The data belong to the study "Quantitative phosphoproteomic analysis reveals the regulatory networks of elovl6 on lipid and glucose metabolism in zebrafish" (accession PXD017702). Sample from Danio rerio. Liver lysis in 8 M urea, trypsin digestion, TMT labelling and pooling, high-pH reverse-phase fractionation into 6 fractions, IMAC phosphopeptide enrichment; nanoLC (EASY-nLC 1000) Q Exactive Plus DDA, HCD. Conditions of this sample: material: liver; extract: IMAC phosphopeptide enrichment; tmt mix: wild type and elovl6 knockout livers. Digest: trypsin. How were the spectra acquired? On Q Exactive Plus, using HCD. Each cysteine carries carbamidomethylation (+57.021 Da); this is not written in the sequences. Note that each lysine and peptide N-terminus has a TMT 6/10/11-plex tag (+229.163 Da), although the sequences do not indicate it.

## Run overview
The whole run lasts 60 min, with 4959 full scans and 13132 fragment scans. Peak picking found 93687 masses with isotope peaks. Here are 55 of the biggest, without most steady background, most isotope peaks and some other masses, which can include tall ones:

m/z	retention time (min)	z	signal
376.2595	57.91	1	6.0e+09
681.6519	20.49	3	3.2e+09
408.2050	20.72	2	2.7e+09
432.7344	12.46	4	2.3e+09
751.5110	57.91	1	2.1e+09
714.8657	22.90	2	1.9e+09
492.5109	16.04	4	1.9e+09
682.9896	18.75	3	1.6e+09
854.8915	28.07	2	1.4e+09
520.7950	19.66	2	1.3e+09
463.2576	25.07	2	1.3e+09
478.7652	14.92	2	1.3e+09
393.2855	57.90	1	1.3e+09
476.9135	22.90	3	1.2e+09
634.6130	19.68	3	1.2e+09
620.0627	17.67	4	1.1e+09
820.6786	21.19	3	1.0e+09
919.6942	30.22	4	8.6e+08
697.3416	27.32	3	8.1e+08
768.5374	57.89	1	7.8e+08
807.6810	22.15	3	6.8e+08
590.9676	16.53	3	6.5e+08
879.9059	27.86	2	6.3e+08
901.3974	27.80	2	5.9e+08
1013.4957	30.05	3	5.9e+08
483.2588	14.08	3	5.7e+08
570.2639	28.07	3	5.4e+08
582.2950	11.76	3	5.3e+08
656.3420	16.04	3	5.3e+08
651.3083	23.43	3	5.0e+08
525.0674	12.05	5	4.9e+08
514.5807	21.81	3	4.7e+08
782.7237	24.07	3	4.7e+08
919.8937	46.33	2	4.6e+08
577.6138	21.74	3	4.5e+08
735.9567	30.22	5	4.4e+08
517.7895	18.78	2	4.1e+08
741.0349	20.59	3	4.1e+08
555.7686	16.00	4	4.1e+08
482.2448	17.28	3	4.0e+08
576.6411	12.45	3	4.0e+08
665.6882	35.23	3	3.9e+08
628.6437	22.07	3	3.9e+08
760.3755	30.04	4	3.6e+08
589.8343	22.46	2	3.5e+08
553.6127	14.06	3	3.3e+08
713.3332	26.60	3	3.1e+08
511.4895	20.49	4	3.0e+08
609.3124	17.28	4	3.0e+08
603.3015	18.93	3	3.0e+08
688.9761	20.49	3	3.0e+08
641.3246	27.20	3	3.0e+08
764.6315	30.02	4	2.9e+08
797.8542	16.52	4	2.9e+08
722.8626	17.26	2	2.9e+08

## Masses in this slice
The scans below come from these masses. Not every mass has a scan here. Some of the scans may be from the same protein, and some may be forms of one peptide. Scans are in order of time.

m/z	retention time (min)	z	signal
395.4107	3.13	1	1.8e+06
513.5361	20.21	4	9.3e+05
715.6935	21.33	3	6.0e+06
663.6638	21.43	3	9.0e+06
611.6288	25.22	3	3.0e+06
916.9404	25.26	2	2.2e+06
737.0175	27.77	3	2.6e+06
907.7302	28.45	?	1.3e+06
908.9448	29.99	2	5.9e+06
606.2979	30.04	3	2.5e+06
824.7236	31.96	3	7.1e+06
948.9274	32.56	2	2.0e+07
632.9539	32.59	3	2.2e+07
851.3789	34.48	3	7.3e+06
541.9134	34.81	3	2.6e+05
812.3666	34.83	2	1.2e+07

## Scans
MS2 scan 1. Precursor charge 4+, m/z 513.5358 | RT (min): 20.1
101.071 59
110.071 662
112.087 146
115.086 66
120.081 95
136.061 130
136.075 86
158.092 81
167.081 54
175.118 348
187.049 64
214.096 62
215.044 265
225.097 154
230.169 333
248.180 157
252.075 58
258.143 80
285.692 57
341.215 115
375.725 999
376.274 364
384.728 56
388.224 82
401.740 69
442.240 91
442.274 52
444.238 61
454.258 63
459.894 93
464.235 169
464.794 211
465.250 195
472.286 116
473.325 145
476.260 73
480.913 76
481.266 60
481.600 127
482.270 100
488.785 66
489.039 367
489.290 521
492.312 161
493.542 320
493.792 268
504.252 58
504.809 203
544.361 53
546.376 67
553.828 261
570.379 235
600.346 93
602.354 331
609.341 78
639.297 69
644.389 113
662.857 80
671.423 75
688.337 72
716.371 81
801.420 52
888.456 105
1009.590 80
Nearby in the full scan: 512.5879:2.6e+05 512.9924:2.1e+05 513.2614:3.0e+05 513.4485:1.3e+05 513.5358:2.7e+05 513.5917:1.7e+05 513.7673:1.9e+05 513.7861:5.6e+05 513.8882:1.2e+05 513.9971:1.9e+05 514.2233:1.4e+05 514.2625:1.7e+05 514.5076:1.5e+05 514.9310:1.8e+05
Fragment matches:
- 112.087: immonium R-NH3
- 158.092: y1-NH3
- 175.118: y1
- 230.169: tag ion
- 341.215: b4(2+)
- 375.725: b5-H3PO4(2+)
- 464.235: b6-H2O(2+)
- 489.039: parent-H3PO4(4+)
- 489.290: parent-H3PO4(4+)+i
- 553.828: y8(2+)
- 602.354: y9(2+)
- 1009.590: y7
Candidate peptides:
1) TRPPS[Phospho]PPPPEKGPR	85%
2) something else	15%
From: Cyclin-dependent kinase 13 (cdk13, E7F092)

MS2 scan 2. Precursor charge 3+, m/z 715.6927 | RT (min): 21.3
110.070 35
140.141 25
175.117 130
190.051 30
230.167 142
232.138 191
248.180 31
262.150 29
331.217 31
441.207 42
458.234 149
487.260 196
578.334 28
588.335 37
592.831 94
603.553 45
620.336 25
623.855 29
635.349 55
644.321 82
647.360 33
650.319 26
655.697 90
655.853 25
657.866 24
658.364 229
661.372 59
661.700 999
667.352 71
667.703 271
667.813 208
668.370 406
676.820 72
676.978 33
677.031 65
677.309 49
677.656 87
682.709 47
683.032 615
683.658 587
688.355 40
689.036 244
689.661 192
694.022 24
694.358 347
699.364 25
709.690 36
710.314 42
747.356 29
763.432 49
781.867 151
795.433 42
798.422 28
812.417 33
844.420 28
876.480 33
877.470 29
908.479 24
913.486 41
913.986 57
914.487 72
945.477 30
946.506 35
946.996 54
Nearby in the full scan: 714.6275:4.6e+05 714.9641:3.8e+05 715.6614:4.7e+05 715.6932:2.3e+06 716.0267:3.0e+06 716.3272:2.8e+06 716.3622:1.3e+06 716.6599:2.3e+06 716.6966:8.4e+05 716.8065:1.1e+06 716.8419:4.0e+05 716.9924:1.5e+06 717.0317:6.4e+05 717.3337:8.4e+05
Fragment matches:
- 175.117: y1
- 230.167: tag ion
- 232.138: y2
- 331.217: b1
- 441.207: y4-NH3
- 458.234: y4
- 620.336: b7(2+)
- 655.853: b8(2+)
- 668.370: y6
- 683.032: parent-H3PO4(3+)
- 694.358: parent-CH4SO(3+)
- 709.690: parent-H2O(3+)
- 795.433: b11-H3PO4(2+)
- 844.420: b11(2+)
- 908.479: b13-H3PO4(2+)
Candidate peptides:
1) TTSSM[Oxidation]EKAS[Phospho]PLPEGR	98%
From: C2 domain-containing protein 5 isoform X2 (c2cd5, A0AC58HST3)

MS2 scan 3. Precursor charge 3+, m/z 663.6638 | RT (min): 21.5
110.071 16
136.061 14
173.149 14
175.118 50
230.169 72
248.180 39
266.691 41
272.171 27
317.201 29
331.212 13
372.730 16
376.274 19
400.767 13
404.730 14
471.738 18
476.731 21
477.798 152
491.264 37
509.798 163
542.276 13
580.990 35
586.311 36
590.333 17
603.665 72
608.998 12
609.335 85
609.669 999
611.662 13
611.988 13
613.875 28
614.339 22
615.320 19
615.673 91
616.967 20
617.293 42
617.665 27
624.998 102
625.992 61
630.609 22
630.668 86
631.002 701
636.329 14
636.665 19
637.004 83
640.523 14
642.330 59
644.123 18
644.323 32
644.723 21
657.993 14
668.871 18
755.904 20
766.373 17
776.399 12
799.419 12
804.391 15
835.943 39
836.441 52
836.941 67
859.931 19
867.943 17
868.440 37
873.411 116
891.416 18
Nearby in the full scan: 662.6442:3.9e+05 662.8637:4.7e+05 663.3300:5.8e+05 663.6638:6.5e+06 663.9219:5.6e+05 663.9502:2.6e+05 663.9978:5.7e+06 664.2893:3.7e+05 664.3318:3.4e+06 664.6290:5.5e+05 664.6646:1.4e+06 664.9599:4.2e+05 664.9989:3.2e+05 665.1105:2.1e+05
Fragment matches:
- 175.118: y1
- 230.169: tag ion
- 266.691: y2(2+)
- 317.201: b1
- 331.212: y3(2+)
- 372.730: y4-CH4SO(2+)
- 404.730: y4(2+)
- 477.798: y6-CH4SO(2+)
- 491.264: b3
- 509.798: y6(2+)
- 631.002: parent-H3PO4(3+)
- 642.330: parent-CH4SO(3+)
- 776.399: a6
- 804.391: b6
- 873.411: b7-H3PO4
Candidate peptides:
1) SSSPSES[Phospho]PLM[Oxidation]EKR	98%
From: Sodium-dependent phosphate transporter 1-B (slc20a1b, Q6PFM1)

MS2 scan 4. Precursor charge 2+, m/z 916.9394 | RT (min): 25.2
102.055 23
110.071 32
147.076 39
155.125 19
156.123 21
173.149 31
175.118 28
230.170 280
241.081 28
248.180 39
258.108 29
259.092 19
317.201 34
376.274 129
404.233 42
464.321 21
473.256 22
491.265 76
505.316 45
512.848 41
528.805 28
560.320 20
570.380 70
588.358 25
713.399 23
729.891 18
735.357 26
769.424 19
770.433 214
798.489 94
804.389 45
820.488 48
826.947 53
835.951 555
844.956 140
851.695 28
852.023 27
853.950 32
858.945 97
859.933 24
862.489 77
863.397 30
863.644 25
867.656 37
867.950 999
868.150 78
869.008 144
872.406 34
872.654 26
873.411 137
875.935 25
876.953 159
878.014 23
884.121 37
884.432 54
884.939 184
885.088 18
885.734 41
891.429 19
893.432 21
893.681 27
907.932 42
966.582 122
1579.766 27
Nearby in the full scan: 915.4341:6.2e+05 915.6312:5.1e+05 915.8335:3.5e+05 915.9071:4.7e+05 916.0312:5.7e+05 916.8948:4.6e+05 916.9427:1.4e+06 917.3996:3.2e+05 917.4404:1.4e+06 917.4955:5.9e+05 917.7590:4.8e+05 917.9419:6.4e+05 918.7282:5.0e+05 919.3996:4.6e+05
Relative to scan 3, the neutral mass is about 156.11 Da lighter. The peaks in common include that scan's b1, b3 and b6.
Fragment matches:
- 102.055: immonium E
- 230.170: tag ion
- 317.201: b1
- 376.274: y1
- 404.233: b2
- 473.256: b3-H2O
- 491.265: b3
- 505.316: y2
- 588.358: y3-CH4SO
- 798.489: y5-CH4SO
- 804.389: b6
- 862.489: y5
- 867.950: parent-H3PO4(2+)
- 873.411: b7-H3PO4
- 884.939: parent-CH4SO(2+)
- 907.932: parent-H2O(2+)
Candidate peptides:
1) SSSPSES[Phospho]PLM[Oxidation]EK	99%
From: Sodium-dependent phosphate transporter 1-B (slc20a1b, Q6PFM1)

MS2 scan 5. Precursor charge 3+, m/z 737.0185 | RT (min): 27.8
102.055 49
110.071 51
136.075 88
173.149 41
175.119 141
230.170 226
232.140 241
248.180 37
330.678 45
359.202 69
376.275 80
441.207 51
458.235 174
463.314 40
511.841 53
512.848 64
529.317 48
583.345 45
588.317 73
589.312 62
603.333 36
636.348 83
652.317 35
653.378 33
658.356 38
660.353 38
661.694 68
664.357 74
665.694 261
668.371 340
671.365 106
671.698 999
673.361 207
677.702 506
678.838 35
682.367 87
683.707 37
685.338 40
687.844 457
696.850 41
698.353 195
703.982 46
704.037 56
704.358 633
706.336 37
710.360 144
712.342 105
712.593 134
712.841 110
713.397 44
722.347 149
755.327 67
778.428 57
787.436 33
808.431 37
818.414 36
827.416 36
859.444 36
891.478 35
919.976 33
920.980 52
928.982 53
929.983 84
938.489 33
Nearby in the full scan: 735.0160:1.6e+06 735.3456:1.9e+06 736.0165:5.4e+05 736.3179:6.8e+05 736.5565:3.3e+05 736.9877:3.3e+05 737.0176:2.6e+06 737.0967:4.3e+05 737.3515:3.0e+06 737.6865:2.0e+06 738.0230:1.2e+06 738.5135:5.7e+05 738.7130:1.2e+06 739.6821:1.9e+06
Fragment matches:
- 102.055: immonium E
- 175.119: y1
- 230.170: tag ion
- 232.140: y2
- 441.207: y4-NH3
- 458.235: y4
- 583.345: y9-H3PO4(2+)
- 588.317: b4-H3PO4
- 603.333: b7-H3PO4(2+)
- 652.317: b7(2+)
- 668.371: y6
- 678.838: b8-H2O(2+)
- 687.844: b8(2+)
- 696.850: y10(2+)
- 704.358: parent-H3PO4(3+)
- 722.347: b9-H3PO4(2+)
- 808.431: y8-H3PO4
- 827.416: b11-H3PO4(2+)
Candidate peptides:
1) T[Phospho]TSSMEKAS[Phospho]PLPEGR	30%
2) TTSS[Phospho]MEKAS[Phospho]PLPEGR	30%
3) TTS[Phospho]SMEKAS[Phospho]PLPEGR	20%
4) TT[Phospho]SSMEKAS[Phospho]PLPEGR	20%
The site of the modification is ambiguous.
From: C2 domain-containing protein 5 isoform X2 (c2cd5, A0AC58HST3)

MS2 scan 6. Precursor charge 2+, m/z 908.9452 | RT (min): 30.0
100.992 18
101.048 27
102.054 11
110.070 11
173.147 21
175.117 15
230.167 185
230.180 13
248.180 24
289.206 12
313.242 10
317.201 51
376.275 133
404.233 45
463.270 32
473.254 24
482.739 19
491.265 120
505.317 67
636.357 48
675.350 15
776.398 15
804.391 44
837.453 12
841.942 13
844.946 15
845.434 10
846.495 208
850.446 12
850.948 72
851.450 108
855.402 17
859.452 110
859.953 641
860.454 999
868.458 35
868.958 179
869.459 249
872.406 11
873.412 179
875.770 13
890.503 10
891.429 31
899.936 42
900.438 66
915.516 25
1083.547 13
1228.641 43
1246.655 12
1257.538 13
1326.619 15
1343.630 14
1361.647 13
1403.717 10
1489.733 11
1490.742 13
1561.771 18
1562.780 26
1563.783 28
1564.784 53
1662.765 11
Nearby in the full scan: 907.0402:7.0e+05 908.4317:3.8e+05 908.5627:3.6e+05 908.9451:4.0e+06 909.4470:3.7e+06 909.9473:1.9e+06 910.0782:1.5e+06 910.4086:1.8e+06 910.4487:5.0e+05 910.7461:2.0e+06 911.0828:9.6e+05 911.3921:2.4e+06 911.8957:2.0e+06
Against scan 4, this peptide measures about 15.99 Da lighter. The peaks in common include scan 4's b1, b2, b3, b6, y1 and y2. Shifted by that mass: scan 4's y5 to 846.495.
Fragment matches:
- 102.054: immonium E
- 230.167: tag ion
- 289.206: a1
- 317.201: b1
- 376.275: y1
- 404.233: b2
- 463.270: a3
- 473.254: b3-H2O
- 491.265: b3
- 505.317: y2
- 636.357: y3
- 675.350: b5
- 776.398: a6
- 804.391: b6
- 846.495: y5
- 859.953: parent-H3PO4(2+)
- 860.454: parent-H3PO4(2+)+i
- 873.412: b7-H3PO4
- 899.936: parent-H2O(2+)
- 900.438: parent-H2O(2+)+i
- 915.516: y6-H3PO4
- 1083.547: b9-H3PO4
- 1228.641: y9-H3PO4
- 1326.619: y9
- 1343.630: b11-H3PO4
Candidate peptides:
1) SSSPSES[Phospho]PLMEK	99%
From: Sodium-dependent phosphate transporter 1-B (slc20a1b, Q6PFM1)

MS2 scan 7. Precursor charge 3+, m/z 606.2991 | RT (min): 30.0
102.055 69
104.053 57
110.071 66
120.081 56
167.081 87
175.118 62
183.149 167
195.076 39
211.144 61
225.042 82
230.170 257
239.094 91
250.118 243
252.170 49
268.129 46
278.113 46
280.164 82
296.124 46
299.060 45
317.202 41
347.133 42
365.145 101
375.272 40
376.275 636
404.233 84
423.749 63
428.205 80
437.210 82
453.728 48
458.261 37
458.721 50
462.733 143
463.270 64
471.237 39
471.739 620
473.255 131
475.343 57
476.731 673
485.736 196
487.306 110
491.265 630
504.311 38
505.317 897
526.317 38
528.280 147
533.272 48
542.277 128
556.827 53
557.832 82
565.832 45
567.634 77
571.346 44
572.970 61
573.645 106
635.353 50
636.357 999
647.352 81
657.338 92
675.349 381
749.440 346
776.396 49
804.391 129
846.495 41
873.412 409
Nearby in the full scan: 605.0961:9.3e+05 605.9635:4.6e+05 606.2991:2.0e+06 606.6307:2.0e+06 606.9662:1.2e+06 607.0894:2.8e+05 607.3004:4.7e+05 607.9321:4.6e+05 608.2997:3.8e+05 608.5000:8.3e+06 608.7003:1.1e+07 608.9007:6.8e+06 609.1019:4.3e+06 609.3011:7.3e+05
Same neutral mass as scan 6, at another charge and at about the same time. The peaks in common include that scan's b2, b3, b5, b6, y1, y2, y3 and y5.
Fragment matches:
- 102.055: immonium E
- 104.053: immonium M
- 183.149: int(PL-CO)
- 211.144: int(PL)
- 230.170: tag ion
- 317.202: b1
- 376.275: y1
- 404.233: b2
- 423.749: y5(2+)
- 458.261: y6-H3PO4(2+)
- 463.270: a3
- 473.255: b3-H2O
- 487.306: y2-H2O
- 491.265: b3
- 505.317: y2
- 636.357: y3
- 647.352: a5
- 657.338: b5-H2O
- 675.349: b5
- 749.440: y4
- 776.396: a6
- 804.391: b6
- 846.495: y5
- 873.412: b7-H3PO4
Candidate peptides:
1) SSSPSES[Phospho]PLMEK	99%
From: Sodium-dependent phosphate transporter 1-B (slc20a1b, Q6PFM1)

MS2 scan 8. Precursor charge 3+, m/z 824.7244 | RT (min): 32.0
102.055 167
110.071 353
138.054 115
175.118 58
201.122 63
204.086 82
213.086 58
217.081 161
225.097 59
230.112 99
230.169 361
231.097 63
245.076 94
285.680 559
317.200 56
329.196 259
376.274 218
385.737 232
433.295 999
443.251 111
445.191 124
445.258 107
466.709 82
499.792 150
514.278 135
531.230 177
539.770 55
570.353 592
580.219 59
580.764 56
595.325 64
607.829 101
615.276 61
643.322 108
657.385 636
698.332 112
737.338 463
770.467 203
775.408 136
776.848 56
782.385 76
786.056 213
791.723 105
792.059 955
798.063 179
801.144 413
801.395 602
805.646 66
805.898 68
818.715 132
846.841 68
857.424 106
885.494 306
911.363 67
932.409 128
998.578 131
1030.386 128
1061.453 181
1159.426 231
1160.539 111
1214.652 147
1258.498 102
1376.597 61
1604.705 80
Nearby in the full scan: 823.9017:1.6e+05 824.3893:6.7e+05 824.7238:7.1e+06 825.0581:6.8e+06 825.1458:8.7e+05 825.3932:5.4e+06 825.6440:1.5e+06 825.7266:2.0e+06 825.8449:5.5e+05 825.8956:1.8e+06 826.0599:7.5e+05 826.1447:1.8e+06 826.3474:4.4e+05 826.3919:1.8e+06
Fragment matches:
- 102.055: immonium E
- 110.071: immonium H
- 201.122: int(LS)
- 217.081: int(ES)
- 225.097: int(SH)
- 230.169: tag ion
- 245.076: int(DE)
- 285.680: y3(2+)
- 317.200: b1
- 329.196: y4(2+)
- 376.274: y1
- 385.737: y5(2+)
- 433.295: y2
- 443.251: y6(2+)
- 445.191: int(EVSE)
- 445.258: b2
- 499.792: y7(2+)
- 514.278: b3-H3PO4
- 570.353: y3
- 607.829: y9(2+)
- 643.322: b4-H3PO4
- 657.385: y4
- 770.467: y5
- 792.059: parent-H3PO4(3+)
- 818.715: parent-H2O(3+)
- 857.424: y14-H2O(2+)
- 885.494: y6
- 932.409: b7-H3PO4
- 998.578: y7
- 1030.386: b7
- 1061.453: b8-H3PO4
- 1159.426: b8
- 1214.652: y9
- 1258.498: b9
- 1376.597: b11-H3PO4
- 1604.705: b13-H3PO4
Candidate peptides:
1) SQS[Phospho]ESSDEVSELDLSHGK	45%
2) SQSES[Phospho]SDEVSELDLSHGK	40%
3) SQSESS[Phospho]DEVSELDLSHGK	15%
The site of the modification is ambiguous.
From: C2 domain-containing protein 5 isoform X2 (c2cd5, A0AC58HST3)

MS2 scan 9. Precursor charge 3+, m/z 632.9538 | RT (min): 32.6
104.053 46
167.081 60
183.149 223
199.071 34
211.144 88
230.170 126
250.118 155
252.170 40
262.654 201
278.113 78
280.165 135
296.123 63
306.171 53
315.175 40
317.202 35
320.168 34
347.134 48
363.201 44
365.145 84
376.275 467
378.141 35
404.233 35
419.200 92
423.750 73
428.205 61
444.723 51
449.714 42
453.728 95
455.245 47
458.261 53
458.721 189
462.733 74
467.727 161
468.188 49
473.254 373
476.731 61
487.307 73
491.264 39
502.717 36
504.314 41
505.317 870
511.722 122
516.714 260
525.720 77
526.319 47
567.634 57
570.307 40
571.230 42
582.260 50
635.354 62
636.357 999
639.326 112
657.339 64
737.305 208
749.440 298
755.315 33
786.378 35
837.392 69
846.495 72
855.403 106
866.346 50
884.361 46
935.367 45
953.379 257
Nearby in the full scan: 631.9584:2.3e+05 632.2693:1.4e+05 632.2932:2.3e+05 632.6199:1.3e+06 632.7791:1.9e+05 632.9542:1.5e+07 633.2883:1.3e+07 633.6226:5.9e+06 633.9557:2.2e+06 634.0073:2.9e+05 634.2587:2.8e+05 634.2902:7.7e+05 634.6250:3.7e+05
Against scan 6, this peptide measures about 79.96 Da heavier. Recurring here: scan 6's b1, b2, y1, y2, y3 and y5. Shifted by that mass: that scan's b3 to 571.230, b5 to 755.315, b6 to 884.361.
Fragment matches:
- 104.053: immonium M
- 183.149: int(PL-CO)
- 211.144: int(PL)
- 230.170: tag ion
- 317.202: b1
- 376.275: y1
- 378.141: int(S[Phospho]PL)
- 404.233: b2
- 423.750: y5(2+)
- 458.261: y6-H3PO4(2+)
- 473.254: b3-H3PO4
- 487.307: y2-H2O
- 505.317: y2
- 570.307: b4-H3PO4
- 571.230: b3
- 636.357: y3
- 657.339: b5-H3PO4
- 737.305: b5-H2O
- 749.440: y4
- 755.315: b5
- 786.378: b6-H3PO4
- 846.495: y5
- 866.346: b6-H2O
- 884.361: b6
- 953.379: b7-H3PO4
Candidate peptides:
1) SSS[Phospho]PSES[Phospho]PLMEK	95%
From: Sodium-dependent phosphate transporter 1-B (slc20a1b, Q6PFM1)

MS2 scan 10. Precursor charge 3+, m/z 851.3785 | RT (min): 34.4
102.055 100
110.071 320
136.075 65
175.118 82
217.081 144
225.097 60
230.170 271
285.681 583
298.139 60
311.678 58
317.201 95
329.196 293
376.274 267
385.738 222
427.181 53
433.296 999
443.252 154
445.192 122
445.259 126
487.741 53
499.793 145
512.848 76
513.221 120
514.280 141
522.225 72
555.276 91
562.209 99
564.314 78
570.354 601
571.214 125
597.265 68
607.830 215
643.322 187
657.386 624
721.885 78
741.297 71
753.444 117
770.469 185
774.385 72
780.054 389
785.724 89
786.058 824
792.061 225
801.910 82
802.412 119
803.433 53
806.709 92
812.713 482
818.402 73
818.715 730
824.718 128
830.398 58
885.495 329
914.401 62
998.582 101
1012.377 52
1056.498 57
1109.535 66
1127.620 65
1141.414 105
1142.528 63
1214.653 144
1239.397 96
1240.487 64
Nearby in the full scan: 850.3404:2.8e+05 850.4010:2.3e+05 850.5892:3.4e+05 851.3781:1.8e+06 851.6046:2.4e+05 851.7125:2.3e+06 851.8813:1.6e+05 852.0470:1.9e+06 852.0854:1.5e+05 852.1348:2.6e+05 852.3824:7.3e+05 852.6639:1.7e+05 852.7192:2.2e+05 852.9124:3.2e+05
Fragment matches:
- 102.055: immonium E
- 110.071: immonium H
- 217.081: int(SE)
- 225.097: int(SH)
- 230.170: tag ion
- 285.681: y3(2+)
- 317.201: b1
- 329.196: y4(2+)
- 376.274: y1
- 385.738: y5(2+)
- 433.296: y2
- 443.252: y6(2+)
- 445.192: int(EVSE)
- 445.259: b2
- 499.793: y7(2+)
- 514.280: b3-H3PO4
- 564.314: y8(2+)
- 570.354: y3
- 607.830: y9(2+)
- 643.322: b4-H3PO4
- 657.386: y4
- 721.885: y11(2+)
- 741.297: b4
- 753.444: y5-NH3
- 770.469: y5
- 818.715: parent-H3PO4(3+)
- 885.495: y6
- 998.582: y7
- 1012.377: b7-H3PO4
- 1127.620: y8
- 1141.414: b8-H3PO4
- 1214.653: y9
- 1239.397: b8
- 1240.487: b9-H3PO4
Candidate peptides:
1) SQS[Phospho]ES[Phospho]SDEVSELDLSHGK	50%
2) SQS[Phospho]ESS[Phospho]DEVSELDLSHGK	45%
The site of the modification is ambiguous.
From: C2 domain-containing protein 5 isoform X2 (c2cd5, A0AC58HST3)

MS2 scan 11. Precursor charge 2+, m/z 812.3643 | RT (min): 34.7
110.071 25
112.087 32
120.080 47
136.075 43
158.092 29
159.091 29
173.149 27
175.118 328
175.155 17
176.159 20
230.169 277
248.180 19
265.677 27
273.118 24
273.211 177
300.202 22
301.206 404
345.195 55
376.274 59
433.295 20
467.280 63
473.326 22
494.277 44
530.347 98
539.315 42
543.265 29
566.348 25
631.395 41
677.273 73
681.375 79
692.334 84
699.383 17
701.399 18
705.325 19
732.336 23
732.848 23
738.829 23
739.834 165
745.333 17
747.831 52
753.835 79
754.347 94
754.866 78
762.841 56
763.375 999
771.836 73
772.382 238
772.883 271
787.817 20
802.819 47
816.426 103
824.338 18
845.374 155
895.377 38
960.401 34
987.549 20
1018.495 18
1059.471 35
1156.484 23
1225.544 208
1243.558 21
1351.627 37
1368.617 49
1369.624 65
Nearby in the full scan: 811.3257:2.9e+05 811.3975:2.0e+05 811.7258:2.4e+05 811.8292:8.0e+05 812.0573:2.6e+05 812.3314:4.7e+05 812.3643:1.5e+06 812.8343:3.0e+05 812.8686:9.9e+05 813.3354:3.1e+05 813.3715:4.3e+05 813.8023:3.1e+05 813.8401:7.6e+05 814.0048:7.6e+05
Fragment matches:
- 112.087: immonium R-NH3
- 120.080: immonium F
- 136.075: immonium Y
- 158.092: y1-NH3
- 175.118: y1
- 230.169: tag ion
- 273.118: y2-NH3
- 273.211: a1
- 301.206: b1
- 467.280: b3-H3PO4
- 566.348: b4-H3PO4
- 681.375: b5-H3PO4
- 763.375: parent-H3PO4(2+)
- 845.374: y7
- 960.401: y8
- 1018.495: b8-H3PO4
- 1059.471: y9
- 1225.544: y11-H3PO4
- 1351.627: b11-H3PO4
Candidate peptides:
1) APS[Phospho]VDYSSFADR	99%
From: C2 domain-containing protein 5 isoform X2 (c2cd5, A0AC58HST3)

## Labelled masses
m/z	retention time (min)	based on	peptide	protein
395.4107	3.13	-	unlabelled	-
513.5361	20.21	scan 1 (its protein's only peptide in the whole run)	TRPPS[Phospho]PPPPEKGPR	cdk13 (rests on one peptide)
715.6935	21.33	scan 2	TTSSM[Oxidation]EKAS[Phospho]PLPEGR	c2cd5
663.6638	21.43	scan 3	SSSPSES[Phospho]PLM[Oxidation]EKR	slc20a1b
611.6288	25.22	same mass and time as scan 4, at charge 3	SSSPSES[Phospho]PLM[Oxidation]EK	slc20a1b
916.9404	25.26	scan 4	SSSPSES[Phospho]PLM[Oxidation]EK	slc20a1b
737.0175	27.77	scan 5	T[Phospho]TSSMEKAS[Phospho]PLPEGR (site uncertain)	c2cd5
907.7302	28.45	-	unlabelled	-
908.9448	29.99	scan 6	SSSPSES[Phospho]PLMEK	slc20a1b
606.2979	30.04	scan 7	SSSPSES[Phospho]PLMEK	slc20a1b
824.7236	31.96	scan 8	SQS[Phospho]ESSDEVSELDLSHGK (site uncertain)	c2cd5
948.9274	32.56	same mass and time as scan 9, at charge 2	SSS[Phospho]PSES[Phospho]PLMEK	slc20a1b
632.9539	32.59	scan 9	SSS[Phospho]PSES[Phospho]PLMEK	slc20a1b
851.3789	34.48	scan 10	SQS[Phospho]ES[Phospho]SDEVSELDLSHGK (site uncertain)	c2cd5
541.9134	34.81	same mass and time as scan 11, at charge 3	APS[Phospho]VDYSSFADR	c2cd5
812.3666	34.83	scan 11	APS[Phospho]VDYSSFADR	c2cd5

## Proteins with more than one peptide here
- Scans 2, 5, 8, 10 and 11: 3 peptides of C2 domain-containing protein 5 isoform X2 (c2cd5, A0AC58HST3). These scans cover residues 823-840, 1023-1034 and 1056-1070 of its 1210 residues.
- Scans 3, 4, 6, 7 and 9: 2 peptides of Sodium-dependent phosphate transporter 1-B (slc20a1b, Q6PFM1). These scans cover residues 269-281 of its 665 residues.